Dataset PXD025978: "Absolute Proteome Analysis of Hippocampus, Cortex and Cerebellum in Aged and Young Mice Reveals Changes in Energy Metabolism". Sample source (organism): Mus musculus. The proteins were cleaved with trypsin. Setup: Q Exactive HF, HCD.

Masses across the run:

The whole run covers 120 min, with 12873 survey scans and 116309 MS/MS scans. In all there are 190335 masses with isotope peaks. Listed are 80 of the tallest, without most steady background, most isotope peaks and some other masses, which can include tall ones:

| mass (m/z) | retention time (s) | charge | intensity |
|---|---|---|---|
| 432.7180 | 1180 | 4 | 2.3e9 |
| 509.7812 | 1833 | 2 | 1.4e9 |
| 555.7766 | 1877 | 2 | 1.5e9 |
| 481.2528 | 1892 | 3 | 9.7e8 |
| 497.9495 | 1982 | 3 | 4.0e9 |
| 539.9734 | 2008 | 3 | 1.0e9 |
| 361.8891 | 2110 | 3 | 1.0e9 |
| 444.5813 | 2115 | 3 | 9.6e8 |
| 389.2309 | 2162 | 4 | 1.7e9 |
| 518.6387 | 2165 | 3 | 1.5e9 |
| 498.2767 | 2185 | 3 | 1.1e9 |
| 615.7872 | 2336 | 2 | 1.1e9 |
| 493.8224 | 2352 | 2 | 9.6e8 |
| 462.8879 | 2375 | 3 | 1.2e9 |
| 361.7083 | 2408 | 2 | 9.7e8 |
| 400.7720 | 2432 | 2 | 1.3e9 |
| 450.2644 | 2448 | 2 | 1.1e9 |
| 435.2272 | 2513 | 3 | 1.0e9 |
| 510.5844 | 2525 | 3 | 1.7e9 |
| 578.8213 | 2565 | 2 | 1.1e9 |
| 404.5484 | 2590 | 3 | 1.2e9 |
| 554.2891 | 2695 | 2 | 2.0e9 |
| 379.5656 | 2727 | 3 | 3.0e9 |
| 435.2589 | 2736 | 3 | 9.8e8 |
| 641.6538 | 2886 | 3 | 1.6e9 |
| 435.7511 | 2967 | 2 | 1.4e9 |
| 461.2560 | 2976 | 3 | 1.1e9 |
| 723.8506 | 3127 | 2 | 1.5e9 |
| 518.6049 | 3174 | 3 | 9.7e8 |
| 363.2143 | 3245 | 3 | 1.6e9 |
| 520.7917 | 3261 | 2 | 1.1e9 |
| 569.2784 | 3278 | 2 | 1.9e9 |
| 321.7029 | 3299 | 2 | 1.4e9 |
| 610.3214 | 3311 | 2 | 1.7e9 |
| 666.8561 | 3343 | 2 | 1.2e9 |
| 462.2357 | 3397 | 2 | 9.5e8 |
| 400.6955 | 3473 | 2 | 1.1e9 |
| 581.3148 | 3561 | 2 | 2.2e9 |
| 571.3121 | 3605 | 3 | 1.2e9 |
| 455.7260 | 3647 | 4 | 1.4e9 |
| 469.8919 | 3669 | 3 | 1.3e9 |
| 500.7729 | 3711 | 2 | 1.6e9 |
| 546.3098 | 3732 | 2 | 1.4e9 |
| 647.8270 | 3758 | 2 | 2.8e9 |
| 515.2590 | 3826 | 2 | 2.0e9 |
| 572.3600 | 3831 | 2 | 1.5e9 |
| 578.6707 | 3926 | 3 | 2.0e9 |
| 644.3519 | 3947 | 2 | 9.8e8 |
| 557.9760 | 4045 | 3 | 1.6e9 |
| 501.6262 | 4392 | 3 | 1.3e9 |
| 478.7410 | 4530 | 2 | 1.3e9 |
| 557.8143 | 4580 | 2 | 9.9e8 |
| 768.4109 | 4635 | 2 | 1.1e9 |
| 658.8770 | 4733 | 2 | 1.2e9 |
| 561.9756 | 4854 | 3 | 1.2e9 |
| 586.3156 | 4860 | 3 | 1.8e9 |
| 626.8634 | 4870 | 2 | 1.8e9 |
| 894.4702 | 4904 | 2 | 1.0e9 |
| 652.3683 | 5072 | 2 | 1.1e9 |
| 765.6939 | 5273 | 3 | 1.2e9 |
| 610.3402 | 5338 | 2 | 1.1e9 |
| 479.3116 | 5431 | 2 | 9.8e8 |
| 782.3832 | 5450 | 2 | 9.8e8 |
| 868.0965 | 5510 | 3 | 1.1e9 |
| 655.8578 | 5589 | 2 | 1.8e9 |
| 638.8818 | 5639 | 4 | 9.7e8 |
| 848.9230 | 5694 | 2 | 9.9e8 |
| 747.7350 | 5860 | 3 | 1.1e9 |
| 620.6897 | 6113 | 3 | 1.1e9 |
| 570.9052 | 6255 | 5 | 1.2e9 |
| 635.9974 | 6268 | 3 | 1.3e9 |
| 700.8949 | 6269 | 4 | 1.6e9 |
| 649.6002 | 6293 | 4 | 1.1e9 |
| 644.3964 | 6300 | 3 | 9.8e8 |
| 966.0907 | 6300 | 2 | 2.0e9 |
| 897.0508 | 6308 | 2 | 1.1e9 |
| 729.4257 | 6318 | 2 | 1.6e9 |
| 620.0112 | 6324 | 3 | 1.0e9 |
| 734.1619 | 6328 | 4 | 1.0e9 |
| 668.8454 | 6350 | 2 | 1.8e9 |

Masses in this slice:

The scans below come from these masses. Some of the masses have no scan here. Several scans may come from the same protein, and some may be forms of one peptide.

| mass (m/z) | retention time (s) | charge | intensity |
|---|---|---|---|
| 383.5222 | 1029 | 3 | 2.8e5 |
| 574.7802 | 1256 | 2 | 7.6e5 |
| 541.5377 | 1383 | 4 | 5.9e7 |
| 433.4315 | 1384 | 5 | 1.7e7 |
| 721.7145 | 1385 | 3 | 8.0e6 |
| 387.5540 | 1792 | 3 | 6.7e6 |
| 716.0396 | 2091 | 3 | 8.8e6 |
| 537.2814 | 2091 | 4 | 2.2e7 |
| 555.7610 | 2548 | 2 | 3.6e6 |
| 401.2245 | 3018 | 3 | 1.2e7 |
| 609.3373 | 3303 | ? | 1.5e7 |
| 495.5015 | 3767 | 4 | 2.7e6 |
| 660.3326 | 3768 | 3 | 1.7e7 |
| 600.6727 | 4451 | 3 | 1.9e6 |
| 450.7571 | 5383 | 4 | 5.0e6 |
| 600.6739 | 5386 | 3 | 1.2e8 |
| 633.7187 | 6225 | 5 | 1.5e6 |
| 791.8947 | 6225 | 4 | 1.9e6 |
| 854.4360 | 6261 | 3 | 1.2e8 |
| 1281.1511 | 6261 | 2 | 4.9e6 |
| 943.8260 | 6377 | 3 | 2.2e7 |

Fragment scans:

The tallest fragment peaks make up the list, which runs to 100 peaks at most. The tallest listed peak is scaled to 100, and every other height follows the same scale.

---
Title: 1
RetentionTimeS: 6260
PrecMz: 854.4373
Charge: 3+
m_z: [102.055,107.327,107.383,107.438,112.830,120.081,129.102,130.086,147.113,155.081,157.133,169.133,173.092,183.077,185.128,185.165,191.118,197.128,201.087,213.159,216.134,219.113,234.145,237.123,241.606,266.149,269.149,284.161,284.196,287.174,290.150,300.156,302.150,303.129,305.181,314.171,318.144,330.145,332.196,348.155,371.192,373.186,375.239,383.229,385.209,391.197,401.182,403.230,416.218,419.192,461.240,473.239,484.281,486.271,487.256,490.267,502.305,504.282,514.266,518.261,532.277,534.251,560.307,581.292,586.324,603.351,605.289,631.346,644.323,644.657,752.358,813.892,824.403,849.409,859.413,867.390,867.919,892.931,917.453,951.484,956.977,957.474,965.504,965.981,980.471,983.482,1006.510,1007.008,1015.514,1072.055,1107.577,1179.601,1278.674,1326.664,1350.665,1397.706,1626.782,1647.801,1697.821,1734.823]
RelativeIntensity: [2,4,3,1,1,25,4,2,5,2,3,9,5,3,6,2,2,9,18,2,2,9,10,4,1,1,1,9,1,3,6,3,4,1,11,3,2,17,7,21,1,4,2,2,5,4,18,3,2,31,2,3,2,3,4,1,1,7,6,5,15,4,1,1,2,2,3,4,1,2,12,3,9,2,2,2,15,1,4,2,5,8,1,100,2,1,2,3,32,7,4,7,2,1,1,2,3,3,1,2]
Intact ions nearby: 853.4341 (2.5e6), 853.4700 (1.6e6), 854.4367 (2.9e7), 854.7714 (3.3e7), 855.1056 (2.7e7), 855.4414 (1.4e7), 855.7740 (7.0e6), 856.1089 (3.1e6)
Marked peaks: y1 at 147.113; y2 at 234.145; y3 at 305.181; y5 at 534.251; y6 at 605.289; y7 at 752.358; y8 at 867.390; y9 at 980.471; y12 at 1350.665; y15 at 1647.801; y15++ at 824.403; y16 at 1734.823; y16++ at 867.919; y17++ at 917.453; y18++ at 965.981; y19++ at 1015.514; y20++ at 1072.055; y21++ at 1107.577; b2 at 201.087; b3 at 348.155; b4 at 419.192; b5 at 532.277; b6 at 631.346; y1-H2O at 129.102; y1-NH3 at 130.086; y2-H2O at 216.134; y3-H2O at 287.174; y18-H2O++ at 956.977; y18-NH3++ at 957.474; y19-H2O++ at 1006.510; y19-NH3++ at 1007.008; b2-H2O at 183.077; b3-H2O at 330.145; b4-H2O at 401.182; b5-H2O at 514.266; a1 at 102.055; a2 at 173.092; a4 at 391.197; a5 at 504.282; a6 at 603.351; int AI-CO at 157.133; int VP-CO at 169.133; int AI at 185.128; int IV-CO at 185.165; int AF-CO at 191.118; int VP at 197.128; int IV at 213.159; int AF at 219.113; int PVS-H2O at 266.149; int PVS at 284.161; int AIV at 284.196; int AFA at 290.150; int AEV at 300.156; int FAI at 332.196; int VPVS at 383.229; int PVSPAE at 581.292; Imm-F at 120.081
Putative peptide: EAFAIVPVSPAEVRDLDFANDASK, confident
Source protein: Inositol 1,4,5-trisphosphate-gated calcium channel ITPR1 (Itpr1, P11881)

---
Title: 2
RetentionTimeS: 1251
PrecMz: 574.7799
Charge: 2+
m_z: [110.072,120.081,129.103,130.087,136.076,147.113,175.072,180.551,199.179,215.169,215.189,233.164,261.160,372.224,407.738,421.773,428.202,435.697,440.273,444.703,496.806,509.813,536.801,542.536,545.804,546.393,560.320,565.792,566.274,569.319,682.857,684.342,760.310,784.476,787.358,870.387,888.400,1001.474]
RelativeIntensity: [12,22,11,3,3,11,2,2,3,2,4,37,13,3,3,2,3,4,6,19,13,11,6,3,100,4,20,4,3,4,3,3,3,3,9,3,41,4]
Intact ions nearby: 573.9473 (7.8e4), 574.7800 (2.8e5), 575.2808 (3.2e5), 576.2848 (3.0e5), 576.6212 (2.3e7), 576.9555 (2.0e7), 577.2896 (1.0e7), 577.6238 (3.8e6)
Marked peaks: y1 at 147.113; y3 at 440.273; y4 at 569.319; y5 at 684.342; y6 at 787.358; y7 at 888.400; y7++ at 444.703; y8 at 1001.474; b2 at 261.160; y1-H2O at 129.103; y1-NH3 at 130.087; y7-H2O at 870.387; y7-H2O++ at 435.697; a2 at 233.164; Imm-H at 110.072; Imm-F at 120.081
Putative peptide: FLTCDEHRK, confident
Source protein: Inositol 1,4,5-trisphosphate-gated calcium channel ITPR1 (Itpr1, P11881)

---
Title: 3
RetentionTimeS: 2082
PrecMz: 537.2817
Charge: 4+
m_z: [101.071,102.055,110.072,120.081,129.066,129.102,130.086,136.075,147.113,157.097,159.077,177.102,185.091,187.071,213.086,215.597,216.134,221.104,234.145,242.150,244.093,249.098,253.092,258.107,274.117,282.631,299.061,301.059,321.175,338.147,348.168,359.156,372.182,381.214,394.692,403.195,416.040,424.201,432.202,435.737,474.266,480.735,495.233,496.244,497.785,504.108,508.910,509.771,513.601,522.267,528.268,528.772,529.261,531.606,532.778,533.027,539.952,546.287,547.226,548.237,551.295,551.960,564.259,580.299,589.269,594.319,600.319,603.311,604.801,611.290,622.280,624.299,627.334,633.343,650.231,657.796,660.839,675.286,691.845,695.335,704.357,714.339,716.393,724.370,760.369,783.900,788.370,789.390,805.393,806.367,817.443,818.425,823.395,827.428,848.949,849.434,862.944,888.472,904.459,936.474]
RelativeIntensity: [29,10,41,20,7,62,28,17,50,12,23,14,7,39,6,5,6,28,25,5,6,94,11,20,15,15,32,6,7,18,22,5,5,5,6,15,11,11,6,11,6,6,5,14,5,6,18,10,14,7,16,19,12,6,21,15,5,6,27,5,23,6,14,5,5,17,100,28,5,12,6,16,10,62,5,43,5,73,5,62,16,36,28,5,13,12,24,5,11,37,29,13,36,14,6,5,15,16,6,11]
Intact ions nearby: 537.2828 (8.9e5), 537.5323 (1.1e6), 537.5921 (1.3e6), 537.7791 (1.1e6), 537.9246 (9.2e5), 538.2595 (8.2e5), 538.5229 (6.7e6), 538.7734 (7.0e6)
Marked peaks: y1 at 147.113; y2 at 234.145; y3 at 321.175; y6 at 580.299; y14++ at 691.845; y15+++ at 513.601; y16+++ at 551.295; y17+++ at 600.319; y18+++ at 633.343; b2 at 249.098; b3 at 348.168; b4 at 495.233; b14++ at 783.900; b15++ at 827.428; b15+++ at 551.960; b16++ at 862.944; y1-H2O at 129.102; y1-NH3 at 130.086; y2-H2O at 216.134; y16-H2O++ at 817.443; b15-H2O++ at 818.425; b17-H2O++ at 904.459; a2 at 221.104; precursor-H2O++++ at 532.778; precursor-NH3++++ at 533.027; Imm-Q at 101.071; Imm-H at 110.072; Imm-F at 120.081
Putative peptide: (-17.03)-QHVFLRTTGRQSATSATSSK, confident
Source protein: Inositol 1,4,5-trisphosphate-gated calcium channel ITPR1 (Itpr1, P11881)

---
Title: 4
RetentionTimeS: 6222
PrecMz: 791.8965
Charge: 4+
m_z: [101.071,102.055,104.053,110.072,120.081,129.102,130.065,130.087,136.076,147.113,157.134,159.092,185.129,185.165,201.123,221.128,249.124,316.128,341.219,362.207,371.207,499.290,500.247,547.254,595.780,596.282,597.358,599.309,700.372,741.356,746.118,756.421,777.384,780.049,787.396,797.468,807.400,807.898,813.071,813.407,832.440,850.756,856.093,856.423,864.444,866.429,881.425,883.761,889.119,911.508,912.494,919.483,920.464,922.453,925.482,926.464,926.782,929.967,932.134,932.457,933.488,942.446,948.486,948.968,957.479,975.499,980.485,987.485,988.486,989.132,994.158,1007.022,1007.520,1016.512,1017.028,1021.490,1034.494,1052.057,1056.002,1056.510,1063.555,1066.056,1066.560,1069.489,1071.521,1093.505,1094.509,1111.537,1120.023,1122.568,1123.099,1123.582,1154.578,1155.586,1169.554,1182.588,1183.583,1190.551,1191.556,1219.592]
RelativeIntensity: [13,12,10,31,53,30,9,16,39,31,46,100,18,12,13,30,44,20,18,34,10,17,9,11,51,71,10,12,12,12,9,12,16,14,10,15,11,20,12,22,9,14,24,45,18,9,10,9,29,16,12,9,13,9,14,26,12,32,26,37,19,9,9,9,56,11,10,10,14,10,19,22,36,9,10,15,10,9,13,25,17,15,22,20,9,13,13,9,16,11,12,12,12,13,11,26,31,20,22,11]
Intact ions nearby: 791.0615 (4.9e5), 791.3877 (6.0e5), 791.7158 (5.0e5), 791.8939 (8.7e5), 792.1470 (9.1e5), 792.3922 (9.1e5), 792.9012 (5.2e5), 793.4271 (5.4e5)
Marked peaks: y1 at 147.113; y4 at 597.358; y6 at 797.468; y7 at 911.508; y15++ at 881.425; y16++ at 929.967; y17++ at 987.485; y18++ at 1056.002; y19++ at 1120.023; y20++ at 1169.554; y20+++ at 780.049; y21+++ at 813.071; y22+++ at 856.093; y23+++ at 889.119; y24+++ at 932.134; y25+++ at 994.158; b2 at 185.129; b3 at 371.207; b4 at 500.247; b5 at 599.309; b19++ at 1034.494; y1-H2O at 129.102; y1-NH3 at 130.087; y19-NH3++ at 1111.537; a2 at 157.134; precursor-H2O++++ at 787.396; Imm-Q at 101.071; Imm-E at 102.055; Imm-H at 110.072; Imm-F at 120.081; Imm-Y at 136.076; Imm-W at 159.092; y21+++ iso1 at 813.407; y22+++ iso1 at 856.423; y18++ iso1 at 1056.510
Putative peptide: ALWEVEVVQHDPCRGGAGYWNSLFRFK, confident
Source protein: Inositol 1,4,5-trisphosphate-gated calcium channel ITPR1 (Itpr1, P11881)

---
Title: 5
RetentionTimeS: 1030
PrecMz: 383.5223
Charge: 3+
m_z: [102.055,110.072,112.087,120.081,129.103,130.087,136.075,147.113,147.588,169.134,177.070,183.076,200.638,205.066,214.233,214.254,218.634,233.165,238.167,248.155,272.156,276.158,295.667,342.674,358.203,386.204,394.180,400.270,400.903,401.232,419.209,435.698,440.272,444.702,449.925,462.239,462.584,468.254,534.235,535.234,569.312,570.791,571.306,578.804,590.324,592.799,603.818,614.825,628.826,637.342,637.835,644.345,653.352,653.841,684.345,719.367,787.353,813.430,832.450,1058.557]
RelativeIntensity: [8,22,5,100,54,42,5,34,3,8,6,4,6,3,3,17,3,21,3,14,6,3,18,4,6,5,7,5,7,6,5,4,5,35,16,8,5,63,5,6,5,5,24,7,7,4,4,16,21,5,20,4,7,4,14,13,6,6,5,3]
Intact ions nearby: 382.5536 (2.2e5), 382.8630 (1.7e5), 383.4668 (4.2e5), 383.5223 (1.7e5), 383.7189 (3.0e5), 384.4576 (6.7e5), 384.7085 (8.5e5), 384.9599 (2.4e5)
Same neutral mass as scan 2, in a different charge state, but 4 min earlier. The peaks in common include that scan's y1, y3, y4, y5, y6 and y7++.
Marked peaks: y1 at 147.113; y3 at 440.272; y4 at 569.312; y5 at 684.345; y5++ at 342.674; y6 at 787.353; y6++ at 394.180; y7++ at 444.702; y1-H2O at 129.103; y1-NH3 at 130.087; y4-H2O++ at 276.158; y7-H2O++ at 435.698; a2 at 233.165; Imm-E at 102.055; Imm-H at 110.072; Imm-R-NH3 at 112.087; Imm-F at 120.081
Putative peptide: FLTCDEHRK, confident
Source protein: Inositol 1,4,5-trisphosphate-gated calcium channel ITPR1 (Itpr1, P11881)

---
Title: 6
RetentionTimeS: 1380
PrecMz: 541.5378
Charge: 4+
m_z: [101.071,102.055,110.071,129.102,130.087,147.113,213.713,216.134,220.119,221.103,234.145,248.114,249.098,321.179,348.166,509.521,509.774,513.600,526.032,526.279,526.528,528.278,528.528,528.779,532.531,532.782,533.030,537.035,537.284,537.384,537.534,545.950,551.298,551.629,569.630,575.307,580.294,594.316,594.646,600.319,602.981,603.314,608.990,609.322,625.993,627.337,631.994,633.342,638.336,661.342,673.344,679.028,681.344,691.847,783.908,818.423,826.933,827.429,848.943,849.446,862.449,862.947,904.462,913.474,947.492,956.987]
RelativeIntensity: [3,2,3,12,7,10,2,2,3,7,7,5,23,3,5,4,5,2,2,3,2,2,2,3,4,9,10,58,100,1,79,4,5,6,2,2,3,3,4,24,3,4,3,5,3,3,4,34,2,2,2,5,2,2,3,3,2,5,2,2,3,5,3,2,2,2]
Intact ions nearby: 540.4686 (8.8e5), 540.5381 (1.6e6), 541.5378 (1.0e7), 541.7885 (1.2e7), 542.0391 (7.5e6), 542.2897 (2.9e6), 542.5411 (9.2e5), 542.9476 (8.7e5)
Against scan 3, the neutral mass is about 17.02 Da heavier. Shared peaks include scan 3's y2, y3, y6, y14++, y15+++, y16+++, y17+++ and y18+++.
Marked peaks: y1 at 147.113; y2 at 234.145; y3 at 321.179; y6 at 580.294; y7 at 681.344; y14++ at 691.847; y15+++ at 513.600; y16+++ at 551.298; y17+++ at 600.319; y18+++ at 633.342; y19+++ at 679.028; y19++++ at 509.521; y1-H2O at 129.102; y1-NH3 at 130.087; y2-H2O at 216.134; b2-H2O at 248.114; b2-NH3 at 249.098; b3-NH3 at 348.166; b14-NH3++ at 783.908; b15-H2O++ at 826.933; b15-NH3++ at 827.429; b16-H2O++ at 862.449; b16-NH3++ at 862.947; b17-NH3++ at 913.474; b18-NH3++ at 956.987; a1 at 101.071; precursor-H2O++++ at 537.035; precursor-NH3++++ at 537.284; Imm-H at 110.071; y19++++ iso1 at 509.774; precursor-NH3++++ iso1 at 537.534; y16+++ iso1 at 551.629
Putative peptide: QHVFLRTTGRQSATSATSSK, confident
Source protein: Inositol 1,4,5-trisphosphate-gated calcium channel ITPR1 (Itpr1, P11881)

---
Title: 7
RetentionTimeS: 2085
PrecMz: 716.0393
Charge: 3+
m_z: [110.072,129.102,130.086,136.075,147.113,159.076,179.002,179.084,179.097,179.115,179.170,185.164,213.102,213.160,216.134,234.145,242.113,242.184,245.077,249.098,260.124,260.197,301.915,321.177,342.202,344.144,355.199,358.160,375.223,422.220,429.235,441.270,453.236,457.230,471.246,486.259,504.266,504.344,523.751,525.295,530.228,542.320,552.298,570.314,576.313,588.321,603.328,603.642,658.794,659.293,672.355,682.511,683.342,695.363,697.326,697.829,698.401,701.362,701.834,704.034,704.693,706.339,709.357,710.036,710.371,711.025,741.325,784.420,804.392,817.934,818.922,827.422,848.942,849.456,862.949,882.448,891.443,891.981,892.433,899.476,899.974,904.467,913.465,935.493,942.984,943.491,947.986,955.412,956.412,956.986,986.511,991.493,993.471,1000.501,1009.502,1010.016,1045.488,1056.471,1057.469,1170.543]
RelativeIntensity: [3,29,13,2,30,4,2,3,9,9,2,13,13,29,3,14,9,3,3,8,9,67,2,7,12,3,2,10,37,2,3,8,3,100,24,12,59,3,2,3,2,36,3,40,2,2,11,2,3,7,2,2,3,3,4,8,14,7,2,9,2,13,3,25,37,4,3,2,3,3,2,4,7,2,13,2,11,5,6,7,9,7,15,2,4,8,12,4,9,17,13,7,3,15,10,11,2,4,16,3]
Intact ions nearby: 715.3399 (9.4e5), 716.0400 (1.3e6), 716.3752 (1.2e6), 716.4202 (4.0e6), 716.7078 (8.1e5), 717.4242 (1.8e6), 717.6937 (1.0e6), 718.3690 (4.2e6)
The same neutral mass as scan 3, in a different charge state and at about the same time. The peaks in common include scan 3's b2, b15++, b16++, y1, y2 and y3.
Marked peaks: y1 at 147.113; y2 at 234.145; y3 at 321.177; y17++ at 899.974; b2 at 249.098; b15++ at 827.422; b16++ at 862.949; b17++ at 913.465; b18++ at 956.986; b19++ at 1000.501; y1-H2O at 129.102; y1-NH3 at 130.086; y2-H2O at 216.134; y16-NH3++ at 817.934; b17-H2O++ at 904.467; b18-H2O++ at 947.986; b19-H2O++ at 991.493; precursor-H2O+++ at 710.036; int TTG-H2O at 242.113; int TTG at 260.124; Imm-H at 110.072; precursor-H2O+++ iso1 at 710.371
Putative peptide: (-17.03)-QHVFLRTTGRQSATSATSSK, probable
Source protein: Inositol 1,4,5-trisphosphate-gated calcium channel ITPR1 (Itpr1, P11881)

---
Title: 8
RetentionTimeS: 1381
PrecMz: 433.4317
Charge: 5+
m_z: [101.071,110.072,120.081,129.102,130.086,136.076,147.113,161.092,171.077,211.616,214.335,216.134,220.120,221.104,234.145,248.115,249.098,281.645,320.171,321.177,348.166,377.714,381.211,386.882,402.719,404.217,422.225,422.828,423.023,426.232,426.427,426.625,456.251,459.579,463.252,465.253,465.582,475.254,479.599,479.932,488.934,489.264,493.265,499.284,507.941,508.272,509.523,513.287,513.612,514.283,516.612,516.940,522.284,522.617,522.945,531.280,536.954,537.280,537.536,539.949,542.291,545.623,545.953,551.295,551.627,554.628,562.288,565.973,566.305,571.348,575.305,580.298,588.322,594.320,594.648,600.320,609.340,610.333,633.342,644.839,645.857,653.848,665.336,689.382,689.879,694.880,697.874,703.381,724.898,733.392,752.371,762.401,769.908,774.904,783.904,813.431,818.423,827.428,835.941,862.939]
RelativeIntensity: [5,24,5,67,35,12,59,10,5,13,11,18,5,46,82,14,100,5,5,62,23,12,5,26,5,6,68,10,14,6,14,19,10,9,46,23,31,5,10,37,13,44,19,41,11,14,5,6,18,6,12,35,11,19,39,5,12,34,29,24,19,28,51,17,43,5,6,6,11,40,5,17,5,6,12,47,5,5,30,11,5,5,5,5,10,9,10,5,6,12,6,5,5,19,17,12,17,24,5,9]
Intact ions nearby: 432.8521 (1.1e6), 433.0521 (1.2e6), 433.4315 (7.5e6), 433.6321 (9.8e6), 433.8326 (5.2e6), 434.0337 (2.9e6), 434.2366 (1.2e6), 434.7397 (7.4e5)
Same neutral mass as scan 6, at another charge and at about the same time. The peaks in common include that scan's y1, y2, y3, y6, y16+++, y17+++ and y18+++.
Marked peaks: y1 at 147.113; y2 at 234.145; y3 at 321.177; y3++ at 161.092; y4 at 422.225; y4++ at 211.616; y5 at 493.265; y6 at 580.298; y8 at 752.371; y11++ at 562.288; y15++ at 769.908; y16+++ at 551.295; y17+++ at 600.320; y18+++ at 633.342; b15++ at 835.941; y1-H2O at 129.102; y1-NH3 at 130.086; y2-H2O at 216.134; y4-H2O at 404.217; y5-H2O at 475.254; y6-H2O++ at 281.645; b2-H2O at 248.115; b2-NH3 at 249.098; b3-NH3 at 348.166; b12-NH3++ at 697.874; b13-NH3++ at 733.392; b14-NH3++ at 783.904; b15-NH3++ at 827.428; b16-NH3++ at 862.939; a1 at 101.071; Imm-H at 110.072; Imm-F at 120.081
Putative peptide: QHVFLRTTGRQSATSATSSK, confident
Source protein: Inositol 1,4,5-trisphosphate-gated calcium channel ITPR1 (Itpr1, P11881)

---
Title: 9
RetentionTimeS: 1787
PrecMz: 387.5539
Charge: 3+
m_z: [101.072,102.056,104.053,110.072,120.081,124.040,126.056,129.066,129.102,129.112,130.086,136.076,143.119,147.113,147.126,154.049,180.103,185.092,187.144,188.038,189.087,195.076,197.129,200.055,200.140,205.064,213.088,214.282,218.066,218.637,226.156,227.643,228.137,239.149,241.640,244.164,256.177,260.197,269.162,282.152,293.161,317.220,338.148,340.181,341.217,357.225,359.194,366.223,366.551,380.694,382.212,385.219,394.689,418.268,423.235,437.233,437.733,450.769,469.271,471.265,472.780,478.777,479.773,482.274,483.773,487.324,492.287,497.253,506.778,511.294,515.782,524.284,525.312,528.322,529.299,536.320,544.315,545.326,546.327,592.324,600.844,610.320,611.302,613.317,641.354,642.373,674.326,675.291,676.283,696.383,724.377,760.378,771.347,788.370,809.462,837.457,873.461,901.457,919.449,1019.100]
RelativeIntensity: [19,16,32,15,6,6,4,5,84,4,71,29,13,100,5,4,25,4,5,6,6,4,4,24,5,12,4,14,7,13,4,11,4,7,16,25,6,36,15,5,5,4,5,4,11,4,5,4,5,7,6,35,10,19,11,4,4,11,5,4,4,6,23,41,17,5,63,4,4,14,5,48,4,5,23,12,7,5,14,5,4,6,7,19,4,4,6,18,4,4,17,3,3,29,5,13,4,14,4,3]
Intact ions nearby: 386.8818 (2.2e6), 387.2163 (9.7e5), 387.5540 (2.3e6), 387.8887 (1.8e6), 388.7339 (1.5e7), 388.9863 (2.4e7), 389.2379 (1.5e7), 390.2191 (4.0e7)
Marked peaks: y1 at 147.113; y2 at 260.197; y3++ at 187.144; y4 at 487.324; y4++ at 244.164; y7++ at 450.769; y8++ at 524.284; b5 at 674.326; b6 at 788.370; b6++ at 394.689; b7 at 901.457; y1-H2O at 129.102; y1-NH3 at 130.086; y8-CH4SO++ at 492.287; b2-CH4SO at 197.129; b4-CH4SO at 482.274; b6-CH4SO at 724.377; b6-NH3 at 771.347; b7-CH4SO at 837.457; a6 at 760.378; a7 at 873.461; precursor-CH4SO+++ at 366.223; int NIL at 341.217; Imm-Q at 101.072; Imm-E at 102.056; Imm-M at 104.053; Imm-R at 129.112
Putative peptide: LM(+15.99)REQNILK, confident
Source protein: Inositol 1,4,5-trisphosphate-gated calcium channel ITPR1 (Itpr1, P11881) (or a close relative)

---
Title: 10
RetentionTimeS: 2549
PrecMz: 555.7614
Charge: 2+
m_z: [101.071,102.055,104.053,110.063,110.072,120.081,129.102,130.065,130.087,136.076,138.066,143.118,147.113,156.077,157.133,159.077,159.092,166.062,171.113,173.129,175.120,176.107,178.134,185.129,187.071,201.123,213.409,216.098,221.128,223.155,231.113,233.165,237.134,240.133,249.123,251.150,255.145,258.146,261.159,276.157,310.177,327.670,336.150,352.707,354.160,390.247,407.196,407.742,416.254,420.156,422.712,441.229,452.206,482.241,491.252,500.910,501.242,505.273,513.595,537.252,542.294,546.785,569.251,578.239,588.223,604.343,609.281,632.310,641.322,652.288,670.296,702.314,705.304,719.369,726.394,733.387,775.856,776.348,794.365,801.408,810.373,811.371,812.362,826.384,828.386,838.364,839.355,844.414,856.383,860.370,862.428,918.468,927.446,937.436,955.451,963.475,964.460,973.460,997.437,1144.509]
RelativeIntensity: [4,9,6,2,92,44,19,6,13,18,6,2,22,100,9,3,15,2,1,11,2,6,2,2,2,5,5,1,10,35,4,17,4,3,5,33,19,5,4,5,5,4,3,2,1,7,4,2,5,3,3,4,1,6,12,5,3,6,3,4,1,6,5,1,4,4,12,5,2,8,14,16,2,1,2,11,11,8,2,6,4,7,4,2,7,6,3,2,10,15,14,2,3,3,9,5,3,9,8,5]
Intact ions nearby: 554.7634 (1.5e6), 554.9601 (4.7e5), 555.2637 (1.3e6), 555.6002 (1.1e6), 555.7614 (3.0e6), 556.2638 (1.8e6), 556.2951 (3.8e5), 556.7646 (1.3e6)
Marked peaks: y1 at 156.077; y2 at 255.145; y3 at 441.229; y7 at 860.370; y8 at 973.460; b2 at 251.150; b3 at 354.160; b5 at 569.251; b6 at 670.296; b7 at 856.383; b8 at 955.451; y1-H2O at 138.066; y2-H2O at 237.134; b3-H2O at 336.150; b6-H2O at 652.288; b7-H2O at 838.364; b7-NH3 at 839.355; b8-H2O at 937.436; a2 at 223.155; a7 at 828.386; a8 at 927.446; int TN at 216.098; int CTNT at 420.156; Imm-H at 110.072; Imm-W at 159.092
Putative peptide: HLCTNTWVH, confident
Source protein: Inositol 1,4,5-trisphosphate-gated calcium channel ITPR1 (Itpr1, P11881)

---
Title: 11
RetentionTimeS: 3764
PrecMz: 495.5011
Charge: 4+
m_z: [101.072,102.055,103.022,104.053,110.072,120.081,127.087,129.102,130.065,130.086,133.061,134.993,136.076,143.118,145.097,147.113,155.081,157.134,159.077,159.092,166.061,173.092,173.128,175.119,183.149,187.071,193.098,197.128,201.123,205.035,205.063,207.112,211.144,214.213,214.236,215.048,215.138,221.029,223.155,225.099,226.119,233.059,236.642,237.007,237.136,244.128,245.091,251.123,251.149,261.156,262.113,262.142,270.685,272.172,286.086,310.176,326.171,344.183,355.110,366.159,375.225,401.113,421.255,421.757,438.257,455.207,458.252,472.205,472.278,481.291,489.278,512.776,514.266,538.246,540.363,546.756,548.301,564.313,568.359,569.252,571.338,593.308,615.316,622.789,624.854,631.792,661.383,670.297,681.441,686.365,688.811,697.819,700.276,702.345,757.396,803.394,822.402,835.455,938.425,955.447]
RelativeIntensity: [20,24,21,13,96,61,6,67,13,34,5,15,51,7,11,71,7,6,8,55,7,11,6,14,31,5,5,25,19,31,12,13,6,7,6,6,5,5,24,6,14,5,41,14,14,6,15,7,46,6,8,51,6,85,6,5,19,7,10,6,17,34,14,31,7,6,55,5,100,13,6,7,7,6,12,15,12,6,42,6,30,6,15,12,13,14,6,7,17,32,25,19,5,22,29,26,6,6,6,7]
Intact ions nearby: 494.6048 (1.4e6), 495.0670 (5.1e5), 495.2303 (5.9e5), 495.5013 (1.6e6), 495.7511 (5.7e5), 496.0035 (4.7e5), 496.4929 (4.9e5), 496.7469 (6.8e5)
Relative to scan 10, the neutral mass is about 868.47 Da heavier. Recurring here: that scan's b2, b5, b6 and b8.
Marked peaks: y1 at 147.113; y2 at 262.142; y3 at 375.225; y4 at 472.278; y4++ at 236.642; y9++ at 512.776; b2 at 251.149; b4 at 455.207; b5 at 569.252; b6 at 670.297; b8 at 955.447; b9++ at 546.756; b12++ at 697.819; y1-H2O at 129.102; y1-NH3 at 130.086; y2-H2O at 244.128; b8-NH3 at 938.425; b9-NH3++ at 538.246; b11-H2O++ at 631.792; b12-H2O++ at 688.811; a2 at 223.155; int PID at 326.171; Imm-H at 110.072; Imm-W at 159.092
Putative peptide: HLCTNTWVHSTNIPIDK, confident
Source protein: Inositol 1,4,5-trisphosphate-gated calcium channel ITPR1 (Itpr1, P11881)

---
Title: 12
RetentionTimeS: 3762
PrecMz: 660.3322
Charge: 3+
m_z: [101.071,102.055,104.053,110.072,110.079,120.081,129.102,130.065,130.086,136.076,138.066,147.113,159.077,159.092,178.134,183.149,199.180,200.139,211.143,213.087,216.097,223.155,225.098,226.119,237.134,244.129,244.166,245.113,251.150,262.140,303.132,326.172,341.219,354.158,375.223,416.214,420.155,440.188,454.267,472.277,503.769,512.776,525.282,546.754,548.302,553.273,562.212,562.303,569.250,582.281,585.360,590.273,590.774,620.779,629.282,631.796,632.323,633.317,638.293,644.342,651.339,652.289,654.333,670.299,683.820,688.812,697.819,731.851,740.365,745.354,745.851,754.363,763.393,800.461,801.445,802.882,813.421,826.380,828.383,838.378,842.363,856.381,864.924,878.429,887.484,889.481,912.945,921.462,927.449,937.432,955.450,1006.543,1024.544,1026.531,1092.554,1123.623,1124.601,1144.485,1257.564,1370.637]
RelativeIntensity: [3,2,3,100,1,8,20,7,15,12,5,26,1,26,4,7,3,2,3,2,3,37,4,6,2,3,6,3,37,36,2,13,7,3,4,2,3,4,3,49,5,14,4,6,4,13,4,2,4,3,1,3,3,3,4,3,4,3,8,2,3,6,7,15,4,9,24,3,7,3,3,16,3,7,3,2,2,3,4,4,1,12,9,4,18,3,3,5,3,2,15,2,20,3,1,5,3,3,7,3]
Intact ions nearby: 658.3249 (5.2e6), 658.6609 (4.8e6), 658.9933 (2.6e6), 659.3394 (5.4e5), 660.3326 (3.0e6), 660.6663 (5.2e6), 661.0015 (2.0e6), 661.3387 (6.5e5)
Same neutral mass as scan 11, at another charge and at about the same time. The peaks in common include that scan's b8, b9++, b12++, y1, y2, y3, y4 and y9++.
Marked peaks: y1 at 147.113; y2 at 262.140; y3 at 375.223; y4 at 472.277; y5 at 585.360; y7 at 800.461; y8 at 887.484; y9 at 1024.544; y9++ at 512.776; y10 at 1123.623; y10++ at 562.303; y14++ at 813.421; y15++ at 864.924; y16++ at 921.462; b2 at 251.150; b3 at 354.158; b5 at 569.250; b6 at 670.299; b7 at 856.381; b8 at 955.450; b9++ at 546.754; b10++ at 590.273; b12++ at 697.819; b13++ at 754.363; b14++ at 802.882; y1-H2O at 129.102; y1-NH3 at 130.086; y2-H2O at 244.129; y2-NH3 at 245.113; y4-H2O at 454.267; y9-H2O at 1006.543; y9-H2O++ at 503.769; y16-NH3++ at 912.945; b6-H2O at 652.289; b7-H2O at 838.378; b8-H2O at 937.432; b11-H2O++ at 631.796; b12-H2O++ at 688.812; b13-H2O++ at 745.354; b13-NH3++ at 745.851; a2 at 223.155; a7 at 828.383; a8 at 927.449; precursor-H2O+++ at 654.333; int IP-CO at 183.149; int IP at 211.143; int TN at 216.097; int HS at 225.098; int VH at 237.134; int STN at 303.132; int PID at 326.172; int STNI at 416.214; int CTNT at 420.155; int HSTN at 440.188; Imm-H at 110.072; Imm-W at 159.092; b10++ iso1 at 590.774
Putative peptide: HLCTNTWVHSTNIPIDK, confident
Source protein: Inositol 1,4,5-trisphosphate-gated calcium channel ITPR1 (Itpr1, P11881)

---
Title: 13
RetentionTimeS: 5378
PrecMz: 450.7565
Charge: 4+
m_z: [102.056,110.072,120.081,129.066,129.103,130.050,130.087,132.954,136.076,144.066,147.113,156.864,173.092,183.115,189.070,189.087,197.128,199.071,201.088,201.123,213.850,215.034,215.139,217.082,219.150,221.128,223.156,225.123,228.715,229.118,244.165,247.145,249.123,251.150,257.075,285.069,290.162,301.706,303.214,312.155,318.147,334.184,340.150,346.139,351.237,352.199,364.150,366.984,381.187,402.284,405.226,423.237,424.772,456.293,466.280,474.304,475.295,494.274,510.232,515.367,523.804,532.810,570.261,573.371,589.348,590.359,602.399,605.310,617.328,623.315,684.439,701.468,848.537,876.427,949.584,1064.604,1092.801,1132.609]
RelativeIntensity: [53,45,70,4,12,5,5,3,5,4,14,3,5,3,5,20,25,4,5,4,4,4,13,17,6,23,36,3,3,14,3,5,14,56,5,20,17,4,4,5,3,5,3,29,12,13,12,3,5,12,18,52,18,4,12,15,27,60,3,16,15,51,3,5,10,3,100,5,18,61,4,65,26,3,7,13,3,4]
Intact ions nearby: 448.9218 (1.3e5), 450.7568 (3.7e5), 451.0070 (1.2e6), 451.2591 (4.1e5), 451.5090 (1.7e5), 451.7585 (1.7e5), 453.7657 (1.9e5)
Marked peaks: y1 at 147.113; y2 at 303.214; y3 at 402.284; y4 at 515.367; y5 at 602.399; y5++ at 301.706; y6 at 701.468; y6++ at 351.237; y7 at 848.537; y7++ at 424.772; y8 at 949.584; y8++ at 475.295; y9 at 1064.604; y9++ at 532.810; y10++ at 589.348; b2 at 251.150; b3 at 352.199; b4 at 423.237; b5 at 494.274; b6 at 623.315; y1-H2O at 129.103; y1-NH3 at 130.087; y6-NH3 at 684.439; y9-H2O++ at 523.804; b3-H2O at 334.184; b4-H2O at 405.226; b6-H2O at 605.310; a2 at 223.156; a5 at 466.280; int TA at 173.092; int SL-H2O at 183.115; int DT-CO at 189.087; int IT-H2O at 197.128; int DT-H2O at 199.071; int AE at 201.088; int SL at 201.123; int IT at 215.139; int DT at 217.082; int FV-CO at 219.150; int TF-CO at 221.128; int ID at 229.118; int FV at 247.145; int TF at 249.123; int DTF-H2O at 346.139; int DTF at 364.150; int SLVR at 456.293; Imm-E at 102.056; Imm-H at 110.072; Imm-F at 120.081
Putative peptide: HITAAEIDTFVSLVRK, confident
Source protein: Inositol 1,4,5-trisphosphate-gated calcium channel ITPR1 (Itpr1, P11881)

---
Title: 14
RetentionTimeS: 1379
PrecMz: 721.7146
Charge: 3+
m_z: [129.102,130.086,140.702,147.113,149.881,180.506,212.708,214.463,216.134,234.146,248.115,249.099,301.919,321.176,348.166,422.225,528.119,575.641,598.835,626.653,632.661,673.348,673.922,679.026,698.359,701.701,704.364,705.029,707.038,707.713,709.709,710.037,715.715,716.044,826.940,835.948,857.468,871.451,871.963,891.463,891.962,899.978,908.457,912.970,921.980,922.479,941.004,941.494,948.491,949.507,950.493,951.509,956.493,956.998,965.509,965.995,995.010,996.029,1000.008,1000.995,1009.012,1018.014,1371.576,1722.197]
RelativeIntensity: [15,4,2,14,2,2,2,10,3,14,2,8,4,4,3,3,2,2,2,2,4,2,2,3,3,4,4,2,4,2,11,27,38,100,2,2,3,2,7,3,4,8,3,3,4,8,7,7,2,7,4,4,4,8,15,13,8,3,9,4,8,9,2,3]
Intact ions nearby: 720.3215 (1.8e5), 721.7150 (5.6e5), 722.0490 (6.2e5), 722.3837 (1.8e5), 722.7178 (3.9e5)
Same neutral mass as scan 6, at another charge and at about the same time. The peaks in common include that scan's y1, y2, y3 and y19+++.
Marked peaks: y1 at 147.113; y2 at 234.146; y3 at 321.176; y4 at 422.225; y17++ at 899.978; y18++ at 949.507; y19+++ at 679.026; b10++ at 598.835; b15++ at 835.948; b16++ at 871.451; b17++ at 921.980; b19++ at 1009.012; y1-H2O at 129.102; y1-NH3 at 130.086; y2-H2O at 216.134; y17-NH3++ at 891.463; y18-NH3++ at 941.004; b2-H2O at 248.115; b2-NH3 at 249.099; b3-NH3 at 348.166; b15-H2O++ at 826.940; b17-H2O++ at 912.970; b18-H2O++ at 956.493; b19-H2O++ at 1000.008; precursor-H2O+++ at 715.715; precursor-NH3+++ at 716.044; y17-NH3++ iso1 at 891.962; b17++ iso1 at 922.479; b18-H2O++ iso1 at 956.998
Putative peptide: QHVFLRTTGRQSATSATSSK, probable
Source protein: Inositol 1,4,5-trisphosphate-gated calcium channel ITPR1 (Itpr1, P11881)

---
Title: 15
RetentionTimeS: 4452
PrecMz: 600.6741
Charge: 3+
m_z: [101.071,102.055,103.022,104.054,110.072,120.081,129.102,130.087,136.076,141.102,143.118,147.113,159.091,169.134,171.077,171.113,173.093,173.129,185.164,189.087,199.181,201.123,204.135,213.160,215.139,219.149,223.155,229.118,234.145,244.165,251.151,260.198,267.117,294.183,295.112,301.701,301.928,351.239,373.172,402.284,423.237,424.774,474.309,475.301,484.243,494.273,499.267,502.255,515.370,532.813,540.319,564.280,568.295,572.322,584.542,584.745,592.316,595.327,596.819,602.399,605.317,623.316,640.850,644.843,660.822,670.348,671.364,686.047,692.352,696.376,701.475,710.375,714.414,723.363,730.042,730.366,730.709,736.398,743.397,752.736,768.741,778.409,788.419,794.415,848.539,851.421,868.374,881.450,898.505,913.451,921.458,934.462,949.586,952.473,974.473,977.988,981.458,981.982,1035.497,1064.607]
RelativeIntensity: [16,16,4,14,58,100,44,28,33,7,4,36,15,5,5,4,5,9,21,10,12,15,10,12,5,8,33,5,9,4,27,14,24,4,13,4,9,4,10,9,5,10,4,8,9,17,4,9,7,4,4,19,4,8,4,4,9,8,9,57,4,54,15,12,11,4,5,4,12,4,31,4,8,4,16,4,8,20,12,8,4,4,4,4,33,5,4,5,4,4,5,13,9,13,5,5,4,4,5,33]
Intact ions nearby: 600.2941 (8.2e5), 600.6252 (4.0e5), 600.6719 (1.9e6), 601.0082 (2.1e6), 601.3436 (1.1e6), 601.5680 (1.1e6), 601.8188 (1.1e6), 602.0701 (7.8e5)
Same neutral mass as scan 13, at another charge, but 15 min earlier. Shared peaks include scan 13's y6, y6++, y7, y7++, y8, y8++, y9 and y9++.
Marked peaks: y1 at 147.113; y3 at 402.284; y4 at 515.370; y5 at 602.399; y5++ at 301.701; y6 at 701.475; y6++ at 351.239; y7 at 848.539; y7++ at 424.774; y8 at 949.586; y8++ at 475.301; y9 at 1064.607; y9++ at 532.813; b2 at 251.151; b4 at 423.237; b5 at 494.273; b6 at 623.316; b7 at 736.398; b8 at 851.421; b9 at 952.473; y1-H2O at 129.102; y1-NH3 at 130.087; b9-H2O at 934.462; a2 at 223.155; int TA at 173.093; int SL-CO at 173.129; int LV-CO at 185.164; int SL at 201.123; int LV at 213.160; int IT at 215.139; int ID at 229.118; int TAAE at 373.172; Imm-E at 102.055; Imm-H at 110.072; Imm-F at 120.081
Putative peptide: HITAAEIDTFVSLVRK, confident
Source protein: Inositol 1,4,5-trisphosphate-gated calcium channel ITPR1 (Itpr1, P11881)

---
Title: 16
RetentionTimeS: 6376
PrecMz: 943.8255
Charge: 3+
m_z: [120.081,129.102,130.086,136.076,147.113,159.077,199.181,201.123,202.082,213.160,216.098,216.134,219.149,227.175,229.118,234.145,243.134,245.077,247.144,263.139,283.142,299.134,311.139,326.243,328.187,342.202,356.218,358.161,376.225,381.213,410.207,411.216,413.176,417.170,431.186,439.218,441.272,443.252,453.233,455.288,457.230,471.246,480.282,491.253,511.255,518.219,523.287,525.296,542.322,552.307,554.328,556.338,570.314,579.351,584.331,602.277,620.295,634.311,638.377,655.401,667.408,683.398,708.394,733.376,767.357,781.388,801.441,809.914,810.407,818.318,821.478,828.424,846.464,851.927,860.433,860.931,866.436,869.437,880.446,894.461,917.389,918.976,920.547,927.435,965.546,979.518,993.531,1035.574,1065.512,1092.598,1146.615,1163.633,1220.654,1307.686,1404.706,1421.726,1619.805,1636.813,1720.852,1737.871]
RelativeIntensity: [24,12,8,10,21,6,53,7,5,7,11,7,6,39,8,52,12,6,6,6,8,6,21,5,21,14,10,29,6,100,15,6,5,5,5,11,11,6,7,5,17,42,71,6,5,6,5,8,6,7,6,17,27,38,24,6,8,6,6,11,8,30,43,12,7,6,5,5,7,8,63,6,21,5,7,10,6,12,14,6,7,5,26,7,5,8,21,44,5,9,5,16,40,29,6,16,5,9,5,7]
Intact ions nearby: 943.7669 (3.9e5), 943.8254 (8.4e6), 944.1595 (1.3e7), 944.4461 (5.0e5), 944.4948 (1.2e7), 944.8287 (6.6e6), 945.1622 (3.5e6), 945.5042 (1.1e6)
Marked peaks: y1 at 147.113; y2 at 234.145; y3 at 381.213; y4 at 480.282; y5 at 579.351; y6 at 708.394; y7 at 821.478; y8 at 920.547; y9 at 1035.574; y10 at 1163.633; y11 at 1220.654; y13 at 1421.726; y16 at 1636.813; y17 at 1737.871; y17++ at 869.437; y18++ at 918.976; b2 at 227.175; b3 at 356.218; b4 at 471.246; b5 at 584.331; b6 at 683.398; b7 at 846.464; b8 at 993.531; b9 at 1092.598; b12 at 1307.686; y1-H2O at 129.102; y1-NH3 at 130.086; y2-H2O at 216.134; y10-NH3 at 1146.615; y13-NH3 at 1404.706; y16-NH3 at 1619.805; y16-H2O++ at 809.914; y16-NH3++ at 810.407; y17-NH3 at 1720.852; y17-H2O++ at 860.433; y17-NH3++ at 860.931; b4-H2O at 453.233; a2 at 199.181; a4 at 443.252; a5 at 556.338; a6 at 655.401; int TG at 159.077; int VT at 201.123; int NS at 202.082; int LV at 213.160; int TN at 216.098; int FV-CO at 219.149; int DL at 229.118; int LE at 243.134; int ED at 245.077; int FV at 247.144; int VY at 263.139; int YF-CO at 283.142; int YF at 311.139; int DLV at 328.187; int VLE at 342.202; int LED at 358.161; int LVY at 376.225; int VYF at 410.207; int VLEV at 441.272; int EDLV at 457.230; int DLVY at 491.253; int YFVT at 511.255; Imm-F at 120.081; Imm-Y at 136.076
Putative peptide: LLEDLVYFVTGGTNSGQDVLEVVFSK, confident
Source protein: Inositol 1,4,5-trisphosphate-gated calcium channel ITPR1 (Itpr1, P11881)

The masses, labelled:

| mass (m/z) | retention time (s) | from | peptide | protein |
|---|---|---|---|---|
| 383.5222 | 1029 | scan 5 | FLTCDEHRK | Itpr1 |
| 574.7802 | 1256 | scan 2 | FLTCDEHRK | Itpr1 |
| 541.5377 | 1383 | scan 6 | QHVFLRTTGRQSATSATSSK | Itpr1 |
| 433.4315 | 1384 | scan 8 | QHVFLRTTGRQSATSATSSK | Itpr1 |
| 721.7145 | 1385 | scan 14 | QHVFLRTTGRQSATSATSSK | Itpr1 |
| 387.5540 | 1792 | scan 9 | LM(+15.99)REQNILK | Itpr1 (or a close relative) |
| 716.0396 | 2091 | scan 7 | (-17.03)-QHVFLRTTGRQSATSATSSK | Itpr1 |
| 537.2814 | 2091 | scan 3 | (-17.03)-QHVFLRTTGRQSATSATSSK | Itpr1 |
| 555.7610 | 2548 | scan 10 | HLCTNTWVH | Itpr1 |
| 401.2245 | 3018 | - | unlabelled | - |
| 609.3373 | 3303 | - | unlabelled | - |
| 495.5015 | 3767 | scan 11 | HLCTNTWVHSTNIPIDK | Itpr1 |
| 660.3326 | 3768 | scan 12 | HLCTNTWVHSTNIPIDK | Itpr1 |
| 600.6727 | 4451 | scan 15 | HITAAEIDTFVSLVRK | Itpr1 |
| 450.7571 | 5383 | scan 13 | HITAAEIDTFVSLVRK | Itpr1 |
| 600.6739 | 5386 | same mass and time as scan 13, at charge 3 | HITAAEIDTFVSLVRK | Itpr1 |
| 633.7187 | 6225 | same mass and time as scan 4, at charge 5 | ALWEVEVVQHDPCRGGAGYWNSLFRFK | Itpr1 |
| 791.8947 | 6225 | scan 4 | ALWEVEVVQHDPCRGGAGYWNSLFRFK | Itpr1 |
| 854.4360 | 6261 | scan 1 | EAFAIVPVSPAEVRDLDFANDASK | Itpr1 |
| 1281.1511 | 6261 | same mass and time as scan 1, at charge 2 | EAFAIVPVSPAEVRDLDFANDASK | Itpr1 |
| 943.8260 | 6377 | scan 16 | LLEDLVYFVTGGTNSGQDVLEVVFSK | Itpr1 |

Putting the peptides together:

- Scans 1, 2, 3, 4, 5, 6, 7, 8, 9, 10, 11, 12, 13, 14, 15 and 16: 9 peptides of Inositol 1,4,5-trisphosphate-gated calcium channel ITPR1 (Itpr1, P11881). These scans cover residues 250-258, 260-306, 392-408, 428-451, 476-501, 509-517 and 609-624 of its 2749 residues. 1 of the peptides could also come from a close relative.